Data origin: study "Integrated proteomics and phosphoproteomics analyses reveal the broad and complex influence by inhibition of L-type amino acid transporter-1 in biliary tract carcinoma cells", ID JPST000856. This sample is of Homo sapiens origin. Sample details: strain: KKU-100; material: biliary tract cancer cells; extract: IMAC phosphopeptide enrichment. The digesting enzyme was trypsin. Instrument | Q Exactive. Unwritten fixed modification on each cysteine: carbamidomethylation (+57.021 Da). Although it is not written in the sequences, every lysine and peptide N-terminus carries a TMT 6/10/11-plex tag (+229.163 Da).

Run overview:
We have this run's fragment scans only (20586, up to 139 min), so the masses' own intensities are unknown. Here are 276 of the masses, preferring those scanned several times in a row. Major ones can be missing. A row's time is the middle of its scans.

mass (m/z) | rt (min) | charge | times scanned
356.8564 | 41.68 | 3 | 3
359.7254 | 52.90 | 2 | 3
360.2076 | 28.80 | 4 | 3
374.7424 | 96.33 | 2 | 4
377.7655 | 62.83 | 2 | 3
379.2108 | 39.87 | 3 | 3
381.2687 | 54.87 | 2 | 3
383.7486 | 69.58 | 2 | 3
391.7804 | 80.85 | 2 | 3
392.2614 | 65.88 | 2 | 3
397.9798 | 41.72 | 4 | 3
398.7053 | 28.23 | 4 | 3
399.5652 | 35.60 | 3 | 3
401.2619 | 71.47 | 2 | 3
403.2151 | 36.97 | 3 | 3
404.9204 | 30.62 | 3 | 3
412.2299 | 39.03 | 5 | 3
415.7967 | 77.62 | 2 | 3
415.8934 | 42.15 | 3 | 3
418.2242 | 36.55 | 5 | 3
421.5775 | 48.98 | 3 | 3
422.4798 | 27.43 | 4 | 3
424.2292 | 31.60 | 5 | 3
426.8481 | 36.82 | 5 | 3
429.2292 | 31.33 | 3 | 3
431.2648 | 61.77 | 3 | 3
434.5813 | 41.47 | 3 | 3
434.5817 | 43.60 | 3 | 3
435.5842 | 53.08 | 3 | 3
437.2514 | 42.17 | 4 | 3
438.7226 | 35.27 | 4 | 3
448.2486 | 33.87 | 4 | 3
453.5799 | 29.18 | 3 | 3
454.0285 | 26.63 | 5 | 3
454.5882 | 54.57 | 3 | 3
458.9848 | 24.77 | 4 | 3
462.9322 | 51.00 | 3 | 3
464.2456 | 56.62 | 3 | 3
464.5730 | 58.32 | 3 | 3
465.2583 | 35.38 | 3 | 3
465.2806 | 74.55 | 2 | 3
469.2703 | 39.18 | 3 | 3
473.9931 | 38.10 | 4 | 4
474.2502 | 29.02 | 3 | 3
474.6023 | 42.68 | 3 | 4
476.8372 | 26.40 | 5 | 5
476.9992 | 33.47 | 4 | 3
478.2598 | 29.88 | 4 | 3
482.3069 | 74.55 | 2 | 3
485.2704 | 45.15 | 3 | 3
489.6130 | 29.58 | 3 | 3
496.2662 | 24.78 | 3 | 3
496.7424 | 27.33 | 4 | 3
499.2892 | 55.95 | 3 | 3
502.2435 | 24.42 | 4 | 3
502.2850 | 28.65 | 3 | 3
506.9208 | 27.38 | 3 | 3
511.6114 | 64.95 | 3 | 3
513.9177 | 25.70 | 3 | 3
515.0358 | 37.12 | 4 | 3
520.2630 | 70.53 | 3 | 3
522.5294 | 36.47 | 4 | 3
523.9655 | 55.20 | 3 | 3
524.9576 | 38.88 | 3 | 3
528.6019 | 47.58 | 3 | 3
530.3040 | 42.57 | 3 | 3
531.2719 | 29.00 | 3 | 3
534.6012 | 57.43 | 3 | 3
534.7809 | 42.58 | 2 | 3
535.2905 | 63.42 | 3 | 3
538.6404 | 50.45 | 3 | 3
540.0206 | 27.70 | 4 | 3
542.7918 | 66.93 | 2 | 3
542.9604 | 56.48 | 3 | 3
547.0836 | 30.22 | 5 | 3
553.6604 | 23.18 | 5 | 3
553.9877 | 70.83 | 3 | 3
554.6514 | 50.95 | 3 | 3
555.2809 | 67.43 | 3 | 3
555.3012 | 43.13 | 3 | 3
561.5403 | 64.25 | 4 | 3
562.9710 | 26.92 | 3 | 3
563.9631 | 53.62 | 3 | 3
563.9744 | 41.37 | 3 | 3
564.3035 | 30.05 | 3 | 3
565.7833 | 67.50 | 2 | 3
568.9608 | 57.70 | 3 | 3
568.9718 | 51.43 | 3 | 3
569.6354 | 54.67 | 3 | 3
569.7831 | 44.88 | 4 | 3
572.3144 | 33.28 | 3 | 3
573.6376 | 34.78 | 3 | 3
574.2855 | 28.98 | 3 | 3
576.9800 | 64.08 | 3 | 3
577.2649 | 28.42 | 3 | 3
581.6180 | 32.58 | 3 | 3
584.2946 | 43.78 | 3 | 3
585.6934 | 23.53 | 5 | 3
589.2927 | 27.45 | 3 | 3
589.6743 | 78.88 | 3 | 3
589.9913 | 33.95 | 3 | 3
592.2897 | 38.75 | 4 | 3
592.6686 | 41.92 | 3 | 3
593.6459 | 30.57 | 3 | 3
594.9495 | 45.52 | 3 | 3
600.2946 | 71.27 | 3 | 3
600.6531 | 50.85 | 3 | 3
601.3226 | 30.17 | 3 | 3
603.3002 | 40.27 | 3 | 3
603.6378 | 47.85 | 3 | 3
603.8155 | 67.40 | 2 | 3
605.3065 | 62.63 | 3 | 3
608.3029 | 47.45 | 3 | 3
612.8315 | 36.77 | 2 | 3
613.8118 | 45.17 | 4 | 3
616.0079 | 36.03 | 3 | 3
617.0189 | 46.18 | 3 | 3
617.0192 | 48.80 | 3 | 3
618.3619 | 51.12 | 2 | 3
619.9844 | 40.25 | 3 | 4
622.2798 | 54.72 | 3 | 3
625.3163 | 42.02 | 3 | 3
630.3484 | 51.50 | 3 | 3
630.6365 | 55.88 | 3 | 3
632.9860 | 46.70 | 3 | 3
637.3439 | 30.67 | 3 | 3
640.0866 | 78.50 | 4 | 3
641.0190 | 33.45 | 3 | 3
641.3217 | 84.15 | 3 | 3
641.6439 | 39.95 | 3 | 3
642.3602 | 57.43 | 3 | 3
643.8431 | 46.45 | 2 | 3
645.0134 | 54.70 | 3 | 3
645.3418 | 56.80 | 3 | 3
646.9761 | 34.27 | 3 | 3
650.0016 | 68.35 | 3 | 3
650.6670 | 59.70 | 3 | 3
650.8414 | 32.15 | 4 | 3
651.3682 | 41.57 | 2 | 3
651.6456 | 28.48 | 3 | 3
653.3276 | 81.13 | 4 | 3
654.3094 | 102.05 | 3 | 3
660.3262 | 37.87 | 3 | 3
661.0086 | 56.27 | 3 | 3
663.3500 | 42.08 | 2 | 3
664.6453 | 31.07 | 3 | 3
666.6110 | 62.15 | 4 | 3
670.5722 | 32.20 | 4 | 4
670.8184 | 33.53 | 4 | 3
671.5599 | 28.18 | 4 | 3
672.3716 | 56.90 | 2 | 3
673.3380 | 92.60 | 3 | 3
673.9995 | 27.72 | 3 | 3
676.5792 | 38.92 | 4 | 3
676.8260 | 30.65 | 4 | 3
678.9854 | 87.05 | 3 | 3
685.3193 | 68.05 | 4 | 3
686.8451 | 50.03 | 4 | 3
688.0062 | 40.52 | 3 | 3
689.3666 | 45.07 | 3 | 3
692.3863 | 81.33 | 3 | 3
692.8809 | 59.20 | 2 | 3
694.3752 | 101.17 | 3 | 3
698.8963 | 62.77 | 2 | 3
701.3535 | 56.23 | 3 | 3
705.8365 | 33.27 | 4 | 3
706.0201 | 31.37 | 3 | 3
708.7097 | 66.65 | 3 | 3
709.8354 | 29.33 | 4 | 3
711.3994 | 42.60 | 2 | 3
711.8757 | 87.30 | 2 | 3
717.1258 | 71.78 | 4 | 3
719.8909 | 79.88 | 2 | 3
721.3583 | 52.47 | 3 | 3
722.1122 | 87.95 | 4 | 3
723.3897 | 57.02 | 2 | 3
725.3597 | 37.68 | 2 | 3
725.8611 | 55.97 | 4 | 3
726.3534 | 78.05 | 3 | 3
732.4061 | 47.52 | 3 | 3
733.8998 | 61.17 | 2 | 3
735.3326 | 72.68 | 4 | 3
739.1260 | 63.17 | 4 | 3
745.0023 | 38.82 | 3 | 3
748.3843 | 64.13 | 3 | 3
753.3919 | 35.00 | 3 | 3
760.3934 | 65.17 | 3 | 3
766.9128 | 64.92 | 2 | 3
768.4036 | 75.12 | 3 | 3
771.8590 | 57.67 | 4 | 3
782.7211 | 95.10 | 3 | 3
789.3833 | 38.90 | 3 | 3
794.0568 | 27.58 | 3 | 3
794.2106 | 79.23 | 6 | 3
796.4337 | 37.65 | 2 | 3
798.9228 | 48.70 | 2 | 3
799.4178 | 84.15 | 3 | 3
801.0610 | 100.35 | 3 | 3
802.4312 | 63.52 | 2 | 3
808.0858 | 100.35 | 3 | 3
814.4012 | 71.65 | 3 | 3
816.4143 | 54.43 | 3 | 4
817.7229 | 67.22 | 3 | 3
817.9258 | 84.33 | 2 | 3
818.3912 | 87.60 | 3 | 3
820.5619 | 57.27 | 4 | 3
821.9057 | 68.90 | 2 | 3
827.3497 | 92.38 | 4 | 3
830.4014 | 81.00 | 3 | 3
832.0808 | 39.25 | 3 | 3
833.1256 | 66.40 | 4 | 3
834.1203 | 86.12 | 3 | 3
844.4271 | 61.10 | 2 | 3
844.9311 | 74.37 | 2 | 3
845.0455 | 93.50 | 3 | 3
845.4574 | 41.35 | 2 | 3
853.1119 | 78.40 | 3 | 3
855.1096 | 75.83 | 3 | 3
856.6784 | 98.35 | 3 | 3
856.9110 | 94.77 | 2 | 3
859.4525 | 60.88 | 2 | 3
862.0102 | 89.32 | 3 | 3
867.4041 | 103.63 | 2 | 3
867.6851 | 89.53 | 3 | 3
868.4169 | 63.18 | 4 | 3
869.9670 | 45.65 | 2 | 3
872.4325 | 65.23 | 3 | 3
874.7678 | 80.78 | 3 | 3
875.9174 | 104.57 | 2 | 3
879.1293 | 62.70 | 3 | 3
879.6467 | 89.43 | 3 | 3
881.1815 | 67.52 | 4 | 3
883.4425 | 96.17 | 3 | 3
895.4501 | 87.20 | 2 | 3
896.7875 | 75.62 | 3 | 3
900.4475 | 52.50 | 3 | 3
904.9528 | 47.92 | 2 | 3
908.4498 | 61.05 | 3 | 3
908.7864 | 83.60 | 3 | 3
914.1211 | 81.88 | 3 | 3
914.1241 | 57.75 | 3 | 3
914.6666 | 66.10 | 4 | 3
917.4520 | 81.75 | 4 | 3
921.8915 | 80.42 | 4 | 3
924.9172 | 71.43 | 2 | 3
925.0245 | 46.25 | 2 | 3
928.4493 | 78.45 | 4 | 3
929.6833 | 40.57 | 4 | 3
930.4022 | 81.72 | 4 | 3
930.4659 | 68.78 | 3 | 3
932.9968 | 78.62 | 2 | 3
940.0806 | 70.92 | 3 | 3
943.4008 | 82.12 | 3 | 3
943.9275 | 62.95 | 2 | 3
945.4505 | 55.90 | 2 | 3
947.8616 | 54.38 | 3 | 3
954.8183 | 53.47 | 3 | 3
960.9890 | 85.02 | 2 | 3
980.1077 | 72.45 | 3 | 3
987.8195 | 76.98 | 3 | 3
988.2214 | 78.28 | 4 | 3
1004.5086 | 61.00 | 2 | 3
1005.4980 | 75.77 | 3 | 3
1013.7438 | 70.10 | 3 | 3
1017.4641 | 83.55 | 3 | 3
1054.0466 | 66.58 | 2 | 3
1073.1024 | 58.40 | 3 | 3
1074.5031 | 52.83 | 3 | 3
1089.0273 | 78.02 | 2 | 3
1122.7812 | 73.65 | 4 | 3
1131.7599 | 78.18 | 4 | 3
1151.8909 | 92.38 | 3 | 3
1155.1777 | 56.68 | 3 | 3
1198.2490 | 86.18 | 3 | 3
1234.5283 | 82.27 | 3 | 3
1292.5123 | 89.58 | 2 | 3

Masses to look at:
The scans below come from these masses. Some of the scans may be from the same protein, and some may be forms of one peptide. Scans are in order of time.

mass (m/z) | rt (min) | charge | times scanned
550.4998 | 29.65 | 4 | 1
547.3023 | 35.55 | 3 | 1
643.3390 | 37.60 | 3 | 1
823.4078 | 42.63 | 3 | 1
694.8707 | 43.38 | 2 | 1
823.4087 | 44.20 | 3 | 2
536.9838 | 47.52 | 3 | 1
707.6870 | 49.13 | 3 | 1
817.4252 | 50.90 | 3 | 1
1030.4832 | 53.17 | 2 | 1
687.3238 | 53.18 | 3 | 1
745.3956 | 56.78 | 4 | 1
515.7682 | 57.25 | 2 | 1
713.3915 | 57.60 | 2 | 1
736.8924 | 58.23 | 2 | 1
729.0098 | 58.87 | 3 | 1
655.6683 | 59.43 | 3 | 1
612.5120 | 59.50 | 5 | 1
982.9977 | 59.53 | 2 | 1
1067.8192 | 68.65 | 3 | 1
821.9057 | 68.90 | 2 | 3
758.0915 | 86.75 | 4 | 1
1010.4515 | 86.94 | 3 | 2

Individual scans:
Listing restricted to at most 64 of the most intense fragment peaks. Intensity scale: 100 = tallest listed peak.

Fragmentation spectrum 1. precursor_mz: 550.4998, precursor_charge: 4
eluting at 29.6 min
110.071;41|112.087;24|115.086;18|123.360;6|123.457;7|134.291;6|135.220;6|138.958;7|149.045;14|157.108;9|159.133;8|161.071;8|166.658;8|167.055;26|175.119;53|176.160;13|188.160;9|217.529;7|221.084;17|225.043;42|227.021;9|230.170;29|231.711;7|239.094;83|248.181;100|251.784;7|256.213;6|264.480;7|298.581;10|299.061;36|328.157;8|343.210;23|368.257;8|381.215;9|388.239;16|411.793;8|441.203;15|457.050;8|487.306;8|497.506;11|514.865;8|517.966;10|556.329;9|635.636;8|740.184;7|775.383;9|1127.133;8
Assignment: no confident match

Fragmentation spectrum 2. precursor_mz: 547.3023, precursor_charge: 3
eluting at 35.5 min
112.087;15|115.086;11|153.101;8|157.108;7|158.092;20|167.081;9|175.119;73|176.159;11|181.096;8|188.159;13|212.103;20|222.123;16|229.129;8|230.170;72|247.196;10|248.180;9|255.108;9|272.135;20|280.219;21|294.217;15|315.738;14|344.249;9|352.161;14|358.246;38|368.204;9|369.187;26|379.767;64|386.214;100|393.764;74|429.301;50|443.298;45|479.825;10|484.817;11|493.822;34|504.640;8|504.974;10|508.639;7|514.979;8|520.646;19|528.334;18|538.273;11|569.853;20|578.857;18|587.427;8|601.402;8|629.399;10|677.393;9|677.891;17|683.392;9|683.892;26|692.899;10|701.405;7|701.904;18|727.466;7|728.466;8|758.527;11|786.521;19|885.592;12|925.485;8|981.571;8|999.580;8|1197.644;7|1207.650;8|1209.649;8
Assignment: KAGAVTS(+79.97)TPNR 55% / KAGAVTST(+79.97)PNR 25% / KAGAVT(+79.97)STPNR 15%
The fragments leave the site open.
Protein: Protein phosphatase 1H (PPM1H, Q9ULR3)
Interpreted peaks, taking the likeliest candidate: R-NH3 immonium (112.087), y1-H2O+ (157.108), y1-NH3+ (158.092), y1+ (175.119), PN internal (212.103), cleaved tag (230.170), y2-NH3+ (272.135), b1++ (294.217), b3++ (358.246), y3-H2O+ (368.204), y3-NH3+ (369.187), y3+ (386.214), b4++ (393.764), b5++ (443.298), b6-H2O++ (484.817), b6++ (493.822), b7-H3PO4++ (528.334), b8-H3PO4++ (578.857), b1+ (587.427), a4+ (758.527), b4+ (786.521), b5+ (885.592)

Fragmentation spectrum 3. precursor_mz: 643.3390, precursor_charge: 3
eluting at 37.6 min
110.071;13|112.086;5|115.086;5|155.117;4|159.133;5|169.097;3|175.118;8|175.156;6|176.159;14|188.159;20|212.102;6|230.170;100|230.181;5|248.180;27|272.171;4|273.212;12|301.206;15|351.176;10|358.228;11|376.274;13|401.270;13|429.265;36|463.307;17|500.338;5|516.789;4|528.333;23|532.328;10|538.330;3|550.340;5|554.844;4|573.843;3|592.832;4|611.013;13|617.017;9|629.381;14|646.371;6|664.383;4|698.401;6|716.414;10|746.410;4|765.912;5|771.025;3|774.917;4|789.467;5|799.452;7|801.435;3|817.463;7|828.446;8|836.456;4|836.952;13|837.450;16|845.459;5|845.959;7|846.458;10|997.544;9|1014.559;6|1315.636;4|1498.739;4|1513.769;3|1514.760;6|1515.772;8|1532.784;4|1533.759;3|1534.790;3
Assignment: AGAVTSTPNRNS(+79.97)SK 50% / AGAVTST(+79.97)PNRNSSK 45%
The fragments leave the site open.
Protein: Protein phosphatase 1H (PPM1H, Q9ULR3)
Interpreted peaks, taking the likeliest candidate: R-NH3 immonium (112.086), cleaved tag (230.170), a1+ (273.212), b1+ (301.206), b2+ (358.228), y1+ (376.274), a3+ (401.270), b3+ (429.265), y2+ (463.307), a4+ (500.338), b4+ (528.333), y3-H3PO4+ (532.328), b10++ (592.832), b5+ (629.381), y4-H3PO4+ (646.371), b6-H2O+ (698.401), b6+ (716.414), a7+ (789.467), b7-H2O+ (799.452), b7+ (817.463)

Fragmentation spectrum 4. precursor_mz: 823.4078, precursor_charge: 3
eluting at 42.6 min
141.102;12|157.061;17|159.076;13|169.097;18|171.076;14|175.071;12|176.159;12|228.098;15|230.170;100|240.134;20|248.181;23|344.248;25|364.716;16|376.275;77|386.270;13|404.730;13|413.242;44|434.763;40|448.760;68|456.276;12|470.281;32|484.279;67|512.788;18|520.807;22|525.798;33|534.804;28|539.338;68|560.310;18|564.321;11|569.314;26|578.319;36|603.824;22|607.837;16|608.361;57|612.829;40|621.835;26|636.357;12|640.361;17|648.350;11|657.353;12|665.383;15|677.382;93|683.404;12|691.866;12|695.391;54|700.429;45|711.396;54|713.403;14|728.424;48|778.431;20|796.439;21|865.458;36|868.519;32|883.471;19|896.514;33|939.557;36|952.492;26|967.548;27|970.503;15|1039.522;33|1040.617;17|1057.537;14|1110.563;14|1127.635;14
Assignment: RSPSAPAATSSASSSTSS(+79.97)YK 85% / RSPSAPAATSSASSST(+79.97)SSYK 5%
The fragments leave the site open.
Protein: Leucine-rich repeat-containing protein 41 (LRRC41, Q15345)
Interpreted peaks, taking the likeliest candidate: AP-CO internal (141.102), SS-H2O internal (157.061), SA internal (159.076), AP internal (169.097), SS internal (175.071), cleaved tag (230.170), APA internal (240.134), b5++ (364.716), y1+ (376.275), b1+ (386.270), b6-NH3++ (404.730), b6++ (413.242), b7++ (448.760), b2-NH3+ (456.276), b8++ (484.279), b9-H2O++ (525.798), b9++ (534.804), y2+ (539.338), b10-H2O++ (569.314), b10++ (578.319), y3-H3PO4+ (608.361), b11-H2O++ (612.829), b11++ (621.835), b4-NH3+ (640.361), b12-H2O++ (648.350), b12++ (657.353), b13-H2O++ (691.866), y4-H3PO4+ (695.391), a5+ (700.429), b5-NH3+ (711.396), b5+ (728.424), y5-H3PO4+ (796.439), a7+ (868.519), y6-H3PO4+ (883.471), b7+ (896.514), a8+ (939.557), b8+ (967.548), y7-H3PO4+ (970.503), y8-H3PO4+ (1057.537)

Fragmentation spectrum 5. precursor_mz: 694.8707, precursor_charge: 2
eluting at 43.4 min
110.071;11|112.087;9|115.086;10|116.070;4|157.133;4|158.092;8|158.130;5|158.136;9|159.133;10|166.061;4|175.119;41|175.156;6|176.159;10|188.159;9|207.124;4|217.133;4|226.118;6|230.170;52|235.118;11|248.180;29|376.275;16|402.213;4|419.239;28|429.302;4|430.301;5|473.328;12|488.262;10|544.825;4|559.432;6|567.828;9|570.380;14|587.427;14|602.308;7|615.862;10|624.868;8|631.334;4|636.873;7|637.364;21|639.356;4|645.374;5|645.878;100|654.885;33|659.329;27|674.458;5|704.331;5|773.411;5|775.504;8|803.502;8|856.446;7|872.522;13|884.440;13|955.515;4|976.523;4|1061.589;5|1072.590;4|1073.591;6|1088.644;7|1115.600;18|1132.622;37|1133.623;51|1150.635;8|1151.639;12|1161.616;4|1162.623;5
Assignment: KSES(+79.97)PFR 98%
Protein: Histone-lysine N-methyltransferase SETD2 (SETD2, Q9BYW2)
Interpreted peaks: R-NH3 immonium (112.087), y1-NH3+ (158.092), y1+ (175.119), cleaved tag (230.170), y3-NH3+ (402.213), y3+ (419.239), y4-H3PO4+ (488.262), a1+ (559.432), b1+ (587.427), parent-H3PO4++ (645.878), b2+ (674.458), y6-H3PO4+ (704.331), a3+ (775.504), b3+ (803.502), b4-H3PO4+ (872.522)

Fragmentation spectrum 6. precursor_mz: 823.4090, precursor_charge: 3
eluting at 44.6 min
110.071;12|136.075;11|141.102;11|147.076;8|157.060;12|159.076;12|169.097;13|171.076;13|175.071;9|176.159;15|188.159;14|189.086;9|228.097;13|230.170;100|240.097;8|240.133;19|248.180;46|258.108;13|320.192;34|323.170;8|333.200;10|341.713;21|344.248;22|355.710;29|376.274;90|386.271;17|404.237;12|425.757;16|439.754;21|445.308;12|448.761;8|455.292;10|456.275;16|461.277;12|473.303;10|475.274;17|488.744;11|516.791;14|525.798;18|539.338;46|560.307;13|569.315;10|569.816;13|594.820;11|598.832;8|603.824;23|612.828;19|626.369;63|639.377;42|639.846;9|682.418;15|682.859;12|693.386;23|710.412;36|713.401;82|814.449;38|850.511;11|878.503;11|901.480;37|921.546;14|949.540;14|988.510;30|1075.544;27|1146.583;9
The same precursor as scan 4, but 2 min later. A modification may sit on another residue here, which would move the fragments between the two sites. Shared peaks include scan 4's b1+, y1+ and y2+.
Assignment: RSPS(+79.97)APAATSSASSSTSSYK 98%
Protein: Leucine-rich repeat-containing protein 41 (LRRC41, Q15345)
Interpreted peaks: Y immonium (136.075), AP-CO internal (141.102), SS-CO internal (147.076), SS-H2O internal (157.060), SA internal (159.076), AP internal (169.097), TS-H2O internal (171.076), SS internal (175.071), TS internal (189.086), cleaved tag (230.170), APA internal (240.133), b4-H3PO4++ (320.192), b5-H3PO4++ (355.710), y1+ (376.274), b1+ (386.271), b6-H3PO4++ (404.237), b7-H3PO4++ (439.754), a2+ (445.308), b2-H2O+ (455.292), b2-NH3+ (456.275), b2+ (473.303), b8-H3PO4++ (475.274), b7++ (488.744), b9-H3PO4++ (525.798), y2+ (539.338), b10-H3PO4++ (569.315), b10-H3PO4++ iso1 (569.816), b11-H3PO4++ (612.828), y3+ (626.369), b4-H3PO4+ (639.377), b5-H3PO4+ (710.412), y4+ (713.401), y5+ (814.449), b7-H3PO4+ (878.503), y6+ (901.480), b8-H3PO4+ (949.540), y7+ (988.510), y8+ (1075.544), y9+ (1146.583)

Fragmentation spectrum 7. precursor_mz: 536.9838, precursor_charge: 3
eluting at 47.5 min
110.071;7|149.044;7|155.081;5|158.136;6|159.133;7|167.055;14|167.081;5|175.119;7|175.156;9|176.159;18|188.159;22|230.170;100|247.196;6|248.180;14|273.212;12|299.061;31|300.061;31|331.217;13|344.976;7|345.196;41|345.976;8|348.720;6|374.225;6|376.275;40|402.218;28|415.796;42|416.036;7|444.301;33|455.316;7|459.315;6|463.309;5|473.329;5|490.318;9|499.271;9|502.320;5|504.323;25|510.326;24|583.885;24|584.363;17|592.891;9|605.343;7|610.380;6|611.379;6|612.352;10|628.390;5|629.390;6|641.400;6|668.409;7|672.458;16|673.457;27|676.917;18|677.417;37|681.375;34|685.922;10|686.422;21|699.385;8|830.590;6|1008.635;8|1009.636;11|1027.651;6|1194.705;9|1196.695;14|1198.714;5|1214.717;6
Assignment: DGPIS(+79.97)PKK 99%
Protein: PH-interacting protein (PHIP, Q8WWQ0)
Interpreted peaks: cleaved tag (230.170), b1+ (345.196), a2+ (374.225), y1+ (376.275), b2+ (402.218), y3++ (415.796), b3+ (499.271), parent-H3PO4+++ (504.323), y7-H3PO4++ (583.885), a4+ (584.363), b4+ (612.352), b5-H3PO4+ (681.375), y3+ (830.590)

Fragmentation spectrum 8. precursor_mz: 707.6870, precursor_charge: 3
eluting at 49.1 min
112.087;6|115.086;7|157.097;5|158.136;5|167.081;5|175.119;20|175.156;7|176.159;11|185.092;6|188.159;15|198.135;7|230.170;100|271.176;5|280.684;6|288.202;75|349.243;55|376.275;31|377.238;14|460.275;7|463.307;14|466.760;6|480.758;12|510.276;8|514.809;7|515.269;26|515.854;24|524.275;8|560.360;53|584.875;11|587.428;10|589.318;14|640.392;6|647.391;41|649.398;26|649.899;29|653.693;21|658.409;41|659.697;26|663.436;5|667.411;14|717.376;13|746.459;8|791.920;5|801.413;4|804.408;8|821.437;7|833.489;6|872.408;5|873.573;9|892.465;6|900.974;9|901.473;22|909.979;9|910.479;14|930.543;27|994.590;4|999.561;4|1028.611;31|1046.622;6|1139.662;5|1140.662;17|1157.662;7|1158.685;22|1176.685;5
Assignment: FM(+15.99)EQSRS(+79.97)PSVSPSK 75% / FM(+15.99)EQS(+79.97)RSPSVSPSK 25%
The fragments leave the site open.
Protein: Syndetin (VPS50, Q96JG6)
Interpreted peaks, taking the likeliest candidate: R-NH3 immonium (112.087), cleaved tag (230.170), y3++ (280.684), a1+ (349.243), y1+ (376.275), b1+ (377.238), b2-CH4SO+ (460.275), y2+ (463.307), b2+ (524.275), y3+ (560.360), b3-CH4SO+ (589.318), y4+ (647.391), b4-CH4SO+ (717.376), y5+ (746.459), b5-CH4SO+ (804.408), y6+ (833.489), y7+ (930.543), y8-H3PO4+ (999.561)

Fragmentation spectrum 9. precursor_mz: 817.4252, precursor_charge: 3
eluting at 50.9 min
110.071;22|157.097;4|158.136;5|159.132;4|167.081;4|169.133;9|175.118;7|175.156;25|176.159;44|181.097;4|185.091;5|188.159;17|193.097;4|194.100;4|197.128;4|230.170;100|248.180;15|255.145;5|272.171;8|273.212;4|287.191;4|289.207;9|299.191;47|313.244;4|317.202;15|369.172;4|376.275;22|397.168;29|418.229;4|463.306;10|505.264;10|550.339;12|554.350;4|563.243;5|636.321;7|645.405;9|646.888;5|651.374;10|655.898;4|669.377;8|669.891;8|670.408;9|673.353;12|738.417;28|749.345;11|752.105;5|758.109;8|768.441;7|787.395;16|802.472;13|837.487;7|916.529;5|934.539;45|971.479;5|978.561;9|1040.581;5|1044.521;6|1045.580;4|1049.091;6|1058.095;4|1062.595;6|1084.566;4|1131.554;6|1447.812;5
Assignment: S(+79.97)PSVS(+79.97)PSKQPVSTSSK 55% / S(+79.97)PS(+79.97)VSPSKQPVSTSSK 40%
The fragments leave the site open.
Protein: Syndetin (VPS50, Q96JG6)
Interpreted peaks, taking the likeliest candidate: cleaved tag (230.170), a1+ (369.172), y1+ (376.275), b1+ (397.168), y2+ (463.306), y3+ (550.339), b3-H2O+ (563.243), PSKQ internal (670.408), y5+ (738.417), b5-H3PO4+ (749.345), y11++ (802.472), y6+ (837.487), y7-H2O+ (916.529), y7+ (934.539), y15-H3PO4++ (978.561), y8-NH3+ (1045.580), y8+ (1062.595)

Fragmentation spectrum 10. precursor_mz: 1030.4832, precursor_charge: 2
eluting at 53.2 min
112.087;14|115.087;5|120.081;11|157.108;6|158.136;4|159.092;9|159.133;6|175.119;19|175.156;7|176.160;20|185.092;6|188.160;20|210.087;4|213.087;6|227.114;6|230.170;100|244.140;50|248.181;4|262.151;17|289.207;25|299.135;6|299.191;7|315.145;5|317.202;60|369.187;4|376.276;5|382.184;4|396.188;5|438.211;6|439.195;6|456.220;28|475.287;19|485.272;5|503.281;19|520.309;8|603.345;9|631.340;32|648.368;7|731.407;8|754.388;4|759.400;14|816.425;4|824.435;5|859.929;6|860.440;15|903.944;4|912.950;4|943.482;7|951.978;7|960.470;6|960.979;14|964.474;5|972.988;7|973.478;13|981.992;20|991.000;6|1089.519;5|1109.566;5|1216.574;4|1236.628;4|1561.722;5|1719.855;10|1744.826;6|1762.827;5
Assignment: SWQQTTFQNRPDS(+79.97)R 99%
Protein: Histone-lysine N-methyltransferase SETD2 (SETD2, Q9BYW2)
Interpreted peaks: R-NH3 immonium (112.087), F immonium (120.081), y1-H2O+ (157.108), W immonium (159.092), y1+ (175.119), PD-CO internal (185.092), PD internal (213.087), cleaved tag (230.170), y2-H3PO4+ (244.140), a1+ (289.207), WQ internal (315.145), b1+ (317.202), RPD internal (369.187), y4-H3PO4+ (456.220), a2+ (475.287), b2-H2O+ (485.272), b2+ (503.281), a3+ (603.345), b3+ (631.340), a4+ (731.407), b4+ (759.400), b12++ (859.929), b5+ (860.440), b6-H2O+ (943.482), b8+ (1236.628)

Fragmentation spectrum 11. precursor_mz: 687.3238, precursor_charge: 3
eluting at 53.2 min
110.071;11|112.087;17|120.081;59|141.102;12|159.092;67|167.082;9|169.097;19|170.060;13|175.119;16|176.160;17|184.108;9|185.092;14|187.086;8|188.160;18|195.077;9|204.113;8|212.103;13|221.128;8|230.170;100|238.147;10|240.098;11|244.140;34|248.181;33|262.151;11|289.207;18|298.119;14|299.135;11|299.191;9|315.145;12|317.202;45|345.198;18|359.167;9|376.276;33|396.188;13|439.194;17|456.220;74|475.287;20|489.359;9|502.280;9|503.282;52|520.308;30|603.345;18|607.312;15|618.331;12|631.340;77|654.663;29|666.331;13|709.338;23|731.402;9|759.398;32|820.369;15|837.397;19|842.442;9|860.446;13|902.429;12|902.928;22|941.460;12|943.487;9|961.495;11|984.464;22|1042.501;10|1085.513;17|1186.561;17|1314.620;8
Same neutral mass as scan 10, at another charge and at about the same time. Shared peaks include that scan's b1+, b2+, b3+, b4+, b5+ and y1+.
Assignment: SWQQTTFQNRPDS(+79.97)R 99%
Protein: Histone-lysine N-methyltransferase SETD2 (SETD2, Q9BYW2)
Interpreted peaks: R-NH3 immonium (112.087), F immonium (120.081), W immonium (159.092), y1+ (175.119), cleaved tag (230.170), y2-H3PO4+ (244.140), a1+ (289.207), WQ internal (315.145), b1+ (317.202), y3-H3PO4+ (359.167), y4-H3PO4+ (456.220), a2+ (475.287), b2+ (503.282), a3+ (603.345), b3+ (631.340), parent-H3PO4+++ (654.663), y11-H3PO4++ (666.331), a4+ (731.402), b4+ (759.398), b5-H2O+ (842.442), b5+ (860.446), b6-H2O+ (943.487), b6+ (961.495)

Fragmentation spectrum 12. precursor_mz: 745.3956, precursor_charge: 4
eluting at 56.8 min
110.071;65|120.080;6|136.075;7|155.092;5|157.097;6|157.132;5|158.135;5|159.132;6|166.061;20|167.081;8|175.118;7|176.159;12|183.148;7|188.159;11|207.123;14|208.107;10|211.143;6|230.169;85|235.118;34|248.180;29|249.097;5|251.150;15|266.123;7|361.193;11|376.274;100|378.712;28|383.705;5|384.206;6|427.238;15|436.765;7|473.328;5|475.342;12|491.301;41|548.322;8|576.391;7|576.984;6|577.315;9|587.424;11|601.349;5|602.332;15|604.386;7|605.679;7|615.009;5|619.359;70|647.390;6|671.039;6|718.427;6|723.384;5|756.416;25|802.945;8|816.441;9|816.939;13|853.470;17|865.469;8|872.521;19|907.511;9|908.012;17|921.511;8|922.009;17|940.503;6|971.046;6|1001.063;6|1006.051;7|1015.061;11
Assignment: KSES(+79.97)PFRETEPLVSPHQDK 80% / KS(+79.97)ESPFRETEPLVSPHQDK 15%
The fragments leave the site open.
Protein: Histone-lysine N-methyltransferase SETD2 (SETD2, Q9BYW2)
Interpreted peaks, taking the likeliest candidate: H immonium (110.071), F immonium (120.080), PL-CO internal (183.148), PH-CO internal (207.123), PL internal (211.143), cleaved tag (230.169), PH internal (235.118), HQ internal (266.123), y1+ (376.274), y4++ (378.712), y5++ (427.238), b4-H3PO4++ (436.765), y2+ (491.301), b1+ (587.424), y3-H2O+ (601.349), y3-NH3+ (602.332), y3+ (619.359), y4+ (756.416), b10-H3PO4++ (816.441), b10-H3PO4++ iso1 (816.939), y5+ (853.470), b4-H3PO4+ (872.521), b12-H3PO4++ (921.511), b12-H3PO4++ iso1 (922.009), y6+ (940.503), b13-H3PO4++ (971.046)

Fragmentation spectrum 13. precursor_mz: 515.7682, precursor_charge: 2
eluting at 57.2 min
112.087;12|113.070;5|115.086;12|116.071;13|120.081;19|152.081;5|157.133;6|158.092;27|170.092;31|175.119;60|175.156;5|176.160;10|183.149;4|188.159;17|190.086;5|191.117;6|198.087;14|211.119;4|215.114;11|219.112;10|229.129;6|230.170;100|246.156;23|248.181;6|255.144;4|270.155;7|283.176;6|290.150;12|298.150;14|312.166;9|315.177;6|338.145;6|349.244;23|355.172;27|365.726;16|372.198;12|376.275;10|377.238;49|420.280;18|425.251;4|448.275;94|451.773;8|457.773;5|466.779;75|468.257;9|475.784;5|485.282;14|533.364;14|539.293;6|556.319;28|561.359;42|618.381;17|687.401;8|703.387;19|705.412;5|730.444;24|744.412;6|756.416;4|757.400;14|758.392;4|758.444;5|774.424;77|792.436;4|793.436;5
Assignment: FAIGS(+79.97)AR 99%
Protein: Serine/threonine-protein kinase Chk2 (CHEK2, O96017)
Interpreted peaks: R-NH3 immonium (112.087), F immonium (120.081), y1-NH3+ (158.092), y1+ (175.119), y2-NH3+ (229.129), cleaved tag (230.170), y2+ (246.156), y3-H3PO4+ (315.177), a1+ (349.244), y4-H3PO4+ (372.198), b1+ (377.238), a2+ (420.280), b2+ (448.275), parent-H3PO4++ (466.779), y5-H3PO4+ (485.282), a3+ (533.364), y6-H3PO4+ (556.319), b3+ (561.359), b4+ (618.381), b5-H3PO4+ (687.401), b6-H3PO4+ (758.444)

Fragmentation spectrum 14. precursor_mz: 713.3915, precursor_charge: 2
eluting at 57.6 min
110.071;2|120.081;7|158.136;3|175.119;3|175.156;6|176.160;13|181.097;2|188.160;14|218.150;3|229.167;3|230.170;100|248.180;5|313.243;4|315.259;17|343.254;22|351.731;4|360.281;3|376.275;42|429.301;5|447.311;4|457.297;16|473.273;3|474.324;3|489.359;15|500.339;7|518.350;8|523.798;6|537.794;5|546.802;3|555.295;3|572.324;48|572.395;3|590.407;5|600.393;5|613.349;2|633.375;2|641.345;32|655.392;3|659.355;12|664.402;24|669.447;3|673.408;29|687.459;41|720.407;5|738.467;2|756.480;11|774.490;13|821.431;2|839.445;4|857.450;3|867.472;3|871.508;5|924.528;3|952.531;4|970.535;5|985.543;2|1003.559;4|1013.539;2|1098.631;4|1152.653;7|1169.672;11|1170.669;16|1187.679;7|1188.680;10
Assignment: LNDS(+79.97)PTLK 99%
Protein: Histone-lysine N-methyltransferase SETD2 (SETD2, Q9BYW2)
Interpreted peaks: cleaved tag (230.170), a1+ (315.259), b1+ (343.254), y1+ (376.275), a2+ (429.301), b2+ (457.297), y2+ (489.359), b3-NH3+ (555.295), b3+ (572.324), y3-H2O+ (572.395), y3+ (590.407), b4-H3PO4+ (641.345), parent-H3PO4++ (664.402), y4-H2O+ (669.447), y4+ (687.459), y5-H3PO4+ (756.480), b6-H3PO4+ (839.445), y6-H3PO4+ (871.508), b7-H3PO4+ (952.531), y7-H3PO4+ (985.543)

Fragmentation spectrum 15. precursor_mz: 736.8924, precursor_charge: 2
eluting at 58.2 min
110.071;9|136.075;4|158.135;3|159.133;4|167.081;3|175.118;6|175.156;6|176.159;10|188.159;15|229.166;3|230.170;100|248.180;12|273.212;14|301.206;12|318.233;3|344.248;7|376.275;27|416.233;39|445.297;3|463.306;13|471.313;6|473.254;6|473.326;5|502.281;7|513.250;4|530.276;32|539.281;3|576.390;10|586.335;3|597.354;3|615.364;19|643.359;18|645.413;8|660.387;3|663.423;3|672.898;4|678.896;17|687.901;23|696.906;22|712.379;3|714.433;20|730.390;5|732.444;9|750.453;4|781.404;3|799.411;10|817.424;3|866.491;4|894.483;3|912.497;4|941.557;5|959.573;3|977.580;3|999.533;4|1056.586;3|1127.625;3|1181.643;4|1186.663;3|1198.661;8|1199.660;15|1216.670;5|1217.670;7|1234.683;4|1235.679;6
Assignment: unknown

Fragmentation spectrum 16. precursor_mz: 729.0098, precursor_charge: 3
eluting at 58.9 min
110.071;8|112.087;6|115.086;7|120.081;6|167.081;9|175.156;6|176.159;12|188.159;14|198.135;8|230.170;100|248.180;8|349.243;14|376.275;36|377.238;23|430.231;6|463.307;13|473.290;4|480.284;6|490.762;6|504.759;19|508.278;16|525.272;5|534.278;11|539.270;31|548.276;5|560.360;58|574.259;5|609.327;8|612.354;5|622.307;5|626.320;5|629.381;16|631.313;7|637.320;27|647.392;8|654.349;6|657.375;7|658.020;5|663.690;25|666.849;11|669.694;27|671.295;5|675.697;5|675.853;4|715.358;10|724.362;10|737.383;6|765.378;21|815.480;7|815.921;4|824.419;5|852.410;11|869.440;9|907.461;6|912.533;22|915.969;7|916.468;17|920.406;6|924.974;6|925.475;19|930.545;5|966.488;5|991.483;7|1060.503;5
Assignment: FMEQSRS(+79.97)PSVS(+79.97)PSK 60% / FMEQSRS(+79.97)PS(+79.97)VSPSK 40%
The fragments leave the site open.
Protein: Syndetin (VPS50, Q96JG6)
Interpreted peaks, taking the likeliest candidate: R-NH3 immonium (112.087), F immonium (120.081), cleaved tag (230.170), a1+ (349.243), y1+ (376.275), b1+ (377.238), y2+ (463.307), a2+ (480.284), b6++ (504.759), b2+ (508.278), b7-H3PO4++ (539.270), y3+ (560.360), a3+ (609.327), y4-H3PO4+ (629.381), b9-H3PO4++ (631.313), b3+ (637.320), b9-H2O++ (671.295), a4+ (737.383), b4+ (765.378), y6-H3PO4+ (815.480), a5+ (824.419), b5+ (852.410), y7-H3PO4+ (912.533), b6-NH3+ (991.483)

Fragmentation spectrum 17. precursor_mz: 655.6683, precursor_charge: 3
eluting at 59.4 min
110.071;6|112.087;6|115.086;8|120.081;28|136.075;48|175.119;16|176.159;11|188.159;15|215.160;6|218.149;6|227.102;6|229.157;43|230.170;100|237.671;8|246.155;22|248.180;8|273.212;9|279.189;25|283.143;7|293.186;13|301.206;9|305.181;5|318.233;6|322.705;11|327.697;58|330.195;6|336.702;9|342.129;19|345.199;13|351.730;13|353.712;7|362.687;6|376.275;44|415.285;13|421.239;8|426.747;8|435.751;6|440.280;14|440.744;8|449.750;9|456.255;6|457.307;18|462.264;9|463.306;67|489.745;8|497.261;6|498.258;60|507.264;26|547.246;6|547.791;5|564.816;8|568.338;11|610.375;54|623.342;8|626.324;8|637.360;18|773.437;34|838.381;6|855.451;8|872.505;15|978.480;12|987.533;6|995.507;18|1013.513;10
Assignment: ARQS(+79.97)PEDVYFSK 99%
Protein: Ephrin type-A receptor 2 (EPHA2, P29317)
Interpreted peaks: R-NH3 immonium (112.087), F immonium (120.081), Y immonium (136.075), PE internal (227.102), b2++ (229.157), cleaved tag (230.170), a1+ (273.212), b3++ (293.186), b1+ (301.206), b4-H3PO4++ (327.697), PED internal (342.129), y1+ (376.275), b2-NH3+ (440.280), b6-H3PO4++ (440.744), b2+ (457.307), y2+ (463.306), b7-H3PO4++ (498.258), b7++ (547.246), b8-H3PO4++ (547.791), b3-NH3+ (568.338), y3+ (610.375), y4+ (773.437), y5+ (872.505), y6+ (987.533), b7-H3PO4+ (995.507)

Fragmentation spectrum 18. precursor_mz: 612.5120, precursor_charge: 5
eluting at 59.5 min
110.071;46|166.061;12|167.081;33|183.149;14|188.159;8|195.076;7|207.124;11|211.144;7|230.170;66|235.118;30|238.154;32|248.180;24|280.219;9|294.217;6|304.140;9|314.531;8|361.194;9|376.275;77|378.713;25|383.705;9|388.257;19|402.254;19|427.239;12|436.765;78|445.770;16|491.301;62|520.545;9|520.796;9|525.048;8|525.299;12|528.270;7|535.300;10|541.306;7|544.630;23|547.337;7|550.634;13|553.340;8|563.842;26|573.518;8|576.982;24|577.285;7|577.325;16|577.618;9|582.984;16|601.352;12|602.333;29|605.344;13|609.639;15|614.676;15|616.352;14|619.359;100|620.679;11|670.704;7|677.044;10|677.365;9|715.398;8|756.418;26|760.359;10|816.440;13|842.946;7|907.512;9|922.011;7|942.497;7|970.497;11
Assignment: KSES(+79.97)PFRETEPLVS(+79.97)PHQDK 85% / KSESPFRET(+79.97)EPLVS(+79.97)PHQDK 10%
The fragments leave the site open.
Protein: Histone-lysine N-methyltransferase SETD2 (SETD2, Q9BYW2)
Interpreted peaks, taking the likeliest candidate: H immonium (110.071), PL-CO internal (183.149), PH-CO internal (207.124), PL internal (211.144), cleaved tag (230.170), PH internal (235.118), b1++ (294.217), y1+ (376.275), y4++ (378.713), b3++ (402.254), y5++ (427.239), b4-H3PO4++ (436.765), y2+ (491.301), b10+++ (577.285), b10+++ iso1 (577.618), y3-H2O+ (601.352), y3-NH3+ (602.333), b11+++ (609.639), y9-H3PO4++ (616.352), y3+ (619.359), y4+ (756.418), PFRETE internal (760.359), b10-H3PO4++ (816.440), a4+ (942.497), b4+ (970.497)

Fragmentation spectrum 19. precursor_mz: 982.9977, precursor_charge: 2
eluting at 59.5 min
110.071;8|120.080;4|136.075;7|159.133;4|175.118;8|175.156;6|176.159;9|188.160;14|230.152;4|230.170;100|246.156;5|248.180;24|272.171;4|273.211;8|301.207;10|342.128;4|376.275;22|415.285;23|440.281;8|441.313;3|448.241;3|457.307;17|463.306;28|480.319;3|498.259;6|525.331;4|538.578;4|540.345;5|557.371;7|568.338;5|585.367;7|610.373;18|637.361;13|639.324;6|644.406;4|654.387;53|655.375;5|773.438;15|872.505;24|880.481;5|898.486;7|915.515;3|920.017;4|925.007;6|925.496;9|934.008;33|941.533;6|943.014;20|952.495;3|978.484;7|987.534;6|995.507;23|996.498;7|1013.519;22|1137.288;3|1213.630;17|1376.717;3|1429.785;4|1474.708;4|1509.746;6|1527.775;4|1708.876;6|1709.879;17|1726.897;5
Same neutral mass as scan 17, at another charge and at about the same time. Recurring here: that scan's b1+, b2+, y1+, y2+, y3+, y4+, y5+ and y6+.
Assignment: ARQS(+79.97)PEDVYFSK 99%
Protein: Ephrin type-A receptor 2 (EPHA2, P29317)
Interpreted peaks: F immonium (120.080), Y immonium (136.075), cleaved tag (230.170), a1+ (273.211), b1+ (301.207), PED internal (342.128), y1+ (376.275), b2-NH3+ (440.281), b2+ (457.307), y2+ (463.306), b7-H3PO4++ (498.259), a3+ (557.371), b3-NH3+ (568.338), b3+ (585.367), y3+ (610.373), b4-H3PO4+ (654.387), y4+ (773.438), y5+ (872.505), b6-H3PO4+ (880.481), parent-H3PO4++ (934.008), y6+ (987.534), b7-H3PO4+ (995.507), y8+ (1213.630)

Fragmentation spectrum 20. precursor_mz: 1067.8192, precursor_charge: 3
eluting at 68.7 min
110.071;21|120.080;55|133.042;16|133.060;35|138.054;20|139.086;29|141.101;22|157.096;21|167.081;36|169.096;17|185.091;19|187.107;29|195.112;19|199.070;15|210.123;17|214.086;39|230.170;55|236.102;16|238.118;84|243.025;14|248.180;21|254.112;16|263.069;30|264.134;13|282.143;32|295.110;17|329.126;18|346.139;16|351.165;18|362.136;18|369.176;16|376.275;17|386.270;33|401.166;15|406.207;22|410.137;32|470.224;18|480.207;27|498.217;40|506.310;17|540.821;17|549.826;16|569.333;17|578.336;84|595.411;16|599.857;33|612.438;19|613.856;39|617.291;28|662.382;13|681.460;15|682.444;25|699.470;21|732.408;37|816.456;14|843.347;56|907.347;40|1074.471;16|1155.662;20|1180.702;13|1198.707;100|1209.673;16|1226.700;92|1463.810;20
Assignment: RLLSPAGSSGAPAS(+79.97)PACSSPPSSEFM(+15.99)DVN 90%
Protein: Ubiquitin carboxyl-terminal hydrolase 11 (USP11, P51784)
Interpreted peaks: F immonium (120.080), C(cam) immonium (133.042), y1+ (133.060), cleaved tag (230.170), SPP-H2O internal (264.134), SPP internal (282.143), PAC internal (329.126), M(+15.99)DV internal (362.136), SSPP internal (369.176), b1+ (386.270), PSSE internal (401.166), FM(+15.99)D internal (410.137), PPSSE internal (498.217), b8++ (506.310), b9-H2O++ (540.821), b9++ (549.826), b10-H2O++ (569.333), b10++ (578.336), b3-NH3+ (595.411), b3+ (612.438), b11++ (613.856), b12++ (662.382), b4-H2O+ (681.460), b4-NH3+ (682.444), b4+ (699.470), b14-H3PO4++ (732.408), b16-H3PO4++ (816.456), y10-CH4SO+ (1074.471), b10+ (1155.662), a11+ (1198.707), b11-NH3+ (1209.673), b11+ (1226.700), b14-H3PO4+ (1463.810)

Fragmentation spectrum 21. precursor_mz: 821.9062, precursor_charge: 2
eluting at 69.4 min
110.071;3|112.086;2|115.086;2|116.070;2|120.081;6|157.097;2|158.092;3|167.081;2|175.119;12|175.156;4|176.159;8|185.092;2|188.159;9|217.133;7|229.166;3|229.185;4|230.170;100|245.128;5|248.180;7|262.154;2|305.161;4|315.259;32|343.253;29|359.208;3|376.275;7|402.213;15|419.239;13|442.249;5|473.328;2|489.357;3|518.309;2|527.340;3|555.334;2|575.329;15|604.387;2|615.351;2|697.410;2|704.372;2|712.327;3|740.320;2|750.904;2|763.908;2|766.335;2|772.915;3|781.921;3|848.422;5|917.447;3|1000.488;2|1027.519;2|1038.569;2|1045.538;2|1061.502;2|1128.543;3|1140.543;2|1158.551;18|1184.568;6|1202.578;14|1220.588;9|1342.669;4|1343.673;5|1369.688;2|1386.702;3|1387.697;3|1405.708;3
Assignment: LPSTS(+79.97)GSEGVPFR 80% / LPST(+79.97)SGSEGVPFR 15%
The fragments leave the site open.
Protein: Ephrin type-A receptor 2 (EPHA2, P29317)
Interpreted peaks, taking the likeliest candidate: R-NH3 immonium (112.086), F immonium (120.081), y1-NH3+ (158.092), y1+ (175.119), cleaved tag (230.170), y2-NH3+ (305.161), a1+ (315.259), b1+ (343.253), y3-NH3+ (402.213), y3+ (419.239), y4+ (518.309), b3+ (527.340), y5+ (575.329), b5-H3PO4+ (697.410), y6+ (704.372), parent-H3PO4++ (772.915), y8+ (848.422), y9-H3PO4+ (917.447), b9-H3PO4+ (1027.519), y12-H3PO4+ (1202.578)

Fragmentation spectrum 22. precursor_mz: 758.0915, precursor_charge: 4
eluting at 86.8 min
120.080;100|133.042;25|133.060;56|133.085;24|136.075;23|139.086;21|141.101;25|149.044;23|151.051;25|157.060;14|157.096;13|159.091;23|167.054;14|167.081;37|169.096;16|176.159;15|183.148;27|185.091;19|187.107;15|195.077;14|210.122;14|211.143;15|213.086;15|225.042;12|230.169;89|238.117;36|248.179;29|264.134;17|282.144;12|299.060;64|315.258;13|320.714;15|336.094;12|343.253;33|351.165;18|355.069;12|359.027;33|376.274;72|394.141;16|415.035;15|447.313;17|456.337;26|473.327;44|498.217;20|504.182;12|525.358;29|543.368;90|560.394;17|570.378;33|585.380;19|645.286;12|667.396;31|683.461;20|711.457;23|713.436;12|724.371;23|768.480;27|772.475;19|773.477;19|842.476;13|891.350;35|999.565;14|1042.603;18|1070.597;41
Assignment: LLSPAGSSGAPAS(+79.97)PACSSPPSSEFMDVN 40% / LLSPAGSSGAPASPACSS(+79.97)PPSSEFMDVN 20% / LLSPAGSSGAPASPACSSPPS(+79.97)SEFMDVN 10% / LLSPAGSSGAPASPACSSPPSS(+79.97)EFMDVN 10%
The fragments leave the site open.
Protein: Ubiquitin carboxyl-terminal hydrolase 11 (USP11, P51784)
Interpreted peaks, taking the likeliest candidate: F immonium (120.080), C(cam) immonium (133.042), y1+ (133.060), cleaved tag (230.169), SPP-H2O internal (264.134), SPP internal (282.144), a1+ (315.258), PAS(+79.97) internal (336.094), b1+ (343.253), FMD internal (394.141), b2+ (456.337), PPSSE internal (498.217), PAS(+79.97)PA internal (504.182), b3-H2O+ (525.358), b3+ (543.368), PPSSEF internal (645.286), a5+ (683.461), b5+ (711.457), b6+ (768.480), b9+ (999.565), a10+ (1042.603), b10+ (1070.597)

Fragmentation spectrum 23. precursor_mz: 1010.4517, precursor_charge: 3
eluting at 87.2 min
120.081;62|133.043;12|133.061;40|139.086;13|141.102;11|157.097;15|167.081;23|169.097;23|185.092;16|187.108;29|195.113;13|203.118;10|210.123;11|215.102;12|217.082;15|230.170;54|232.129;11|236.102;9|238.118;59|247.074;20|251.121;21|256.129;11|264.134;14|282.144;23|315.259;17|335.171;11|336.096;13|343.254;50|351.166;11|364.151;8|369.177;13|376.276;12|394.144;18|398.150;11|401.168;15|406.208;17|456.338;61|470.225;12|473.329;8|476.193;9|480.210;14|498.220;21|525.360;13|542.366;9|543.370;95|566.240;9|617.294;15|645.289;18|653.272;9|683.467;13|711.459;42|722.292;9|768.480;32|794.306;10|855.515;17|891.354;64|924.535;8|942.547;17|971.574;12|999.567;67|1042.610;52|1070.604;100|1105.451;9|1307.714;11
Assignment: LLSPAGSSGAPAS(+79.97)PACSSPPSSEFMDVN 60% / LLSPAGSSGAPASPACSS(+79.97)PPSSEFMDVN 25%
The fragments leave the site open.
Protein: Ubiquitin carboxyl-terminal hydrolase 11 (USP11, P51784)
Interpreted peaks, taking the likeliest candidate: F immonium (120.081), C(cam) immonium (133.043), y1+ (133.061), PA-CO internal (141.102), SP-CO internal (157.097), SP-H2O internal (167.081), PA internal (169.097), SP internal (185.092), PP internal (195.113), y2-NH3+ (215.102), SE internal (217.082), cleaved tag (230.170), y2+ (232.129), SPA-H2O internal (238.118), MD internal (247.074), SPA internal (256.129), SPP-H2O internal (264.134), SPP internal (282.144), a1+ (315.259), PAS(+79.97) internal (336.096), b1+ (343.254), SEF internal (364.151), SSPP internal (369.177), FMD internal (394.144), PSSE internal (401.168), b2+ (456.338), PPSSE internal (498.220), b3-H2O+ (525.360), b3+ (543.370), PPSSEF internal (645.289), a5+ (683.467), b5+ (711.459), b6+ (768.480), b7+ (855.515), b8-H2O+ (924.535), b8+ (942.547), a9+ (971.574), b9+ (999.567), a10+ (1042.610), b10+ (1070.604), y10-NH3+ (1105.451), b13-H3PO4+ (1307.714)

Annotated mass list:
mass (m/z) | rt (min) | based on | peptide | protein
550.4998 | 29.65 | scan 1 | no label | -
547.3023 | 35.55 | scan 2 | KAGAVTS(+79.97)TPNR (site uncertain) | PPM1H
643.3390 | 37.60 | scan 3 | AGAVTSTPNRNS(+79.97)SK (site uncertain) | PPM1H
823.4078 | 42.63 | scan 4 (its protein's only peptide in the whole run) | RSPSAPAATSSASSSTSS(+79.97)YK (site uncertain) | LRRC41 (rests on one peptide)
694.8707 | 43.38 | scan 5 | KSES(+79.97)PFR | SETD2
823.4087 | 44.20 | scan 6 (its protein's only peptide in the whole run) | RSPS(+79.97)APAATSSASSSTSSYK | LRRC41 (rests on one peptide)
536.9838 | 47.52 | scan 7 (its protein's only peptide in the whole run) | DGPIS(+79.97)PKK | PHIP (rests on one peptide)
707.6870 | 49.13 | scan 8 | FM(+15.99)EQSRS(+79.97)PSVSPSK (site uncertain) | VPS50
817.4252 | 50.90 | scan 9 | S(+79.97)PSVS(+79.97)PSKQPVSTSSK (site uncertain) | VPS50
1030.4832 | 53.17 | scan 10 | SWQQTTFQNRPDS(+79.97)R | SETD2
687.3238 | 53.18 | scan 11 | SWQQTTFQNRPDS(+79.97)R | SETD2
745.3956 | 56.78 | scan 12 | KSES(+79.97)PFRETEPLVSPHQDK (site uncertain) | SETD2
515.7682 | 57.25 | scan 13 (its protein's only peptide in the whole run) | FAIGS(+79.97)AR | CHEK2 (rests on one peptide)
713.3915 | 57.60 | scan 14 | LNDS(+79.97)PTLK | SETD2
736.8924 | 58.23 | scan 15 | no label | -
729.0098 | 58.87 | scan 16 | FMEQSRS(+79.97)PSVS(+79.97)PSK (site uncertain) | VPS50
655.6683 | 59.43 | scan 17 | ARQS(+79.97)PEDVYFSK | EPHA2
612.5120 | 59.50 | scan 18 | KSES(+79.97)PFRETEPLVS(+79.97)PHQDK (site uncertain) | SETD2
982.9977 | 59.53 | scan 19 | ARQS(+79.97)PEDVYFSK | EPHA2
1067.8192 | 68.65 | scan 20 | RLLSPAGSSGAPAS(+79.97)PACSSPPSSEFM(+15.99)DVN | USP11
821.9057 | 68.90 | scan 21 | LPSTS(+79.97)GSEGVPFR (site uncertain) | EPHA2
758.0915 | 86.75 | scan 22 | LLSPAGSSGAPAS(+79.97)PACSSPPSSEFMDVN (site uncertain) | USP11
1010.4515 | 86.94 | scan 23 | LLSPAGSSGAPAS(+79.97)PACSSPPSSEFMDVN (site uncertain) | USP11

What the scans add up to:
- Scans 2 and 3: 2 peptides of Protein phosphatase 1H (PPM1H, Q9ULR3). These scans cover residues 106-120 of its 514 residues.
- Scans 5, 10, 11, 12, 14 and 18: 4 peptides of Histone-lysine N-methyltransferase SETD2 (SETD2, Q9BYW2). These scans cover residues 621-628, 741-759 and 1216-1229 of its 2564 residues.
- Scans 8, 9 and 16: 2 peptides of Syndetin (VPS50, Q96JG6). These scans cover residues 488-509 of its 964 residues.
- Scans 17, 19 and 21: 2 peptides of Ephrin type-A receptor 2 (EPHA2, P29317). These scans cover residues 567-578 and 895-907 of its 976 residues.
- Scans 20, 22 and 23: 2 peptides of Ubiquitin carboxyl-terminal hydrolase 11 (USP11, P51784). These scans cover residues 935-963 of its 963 residues.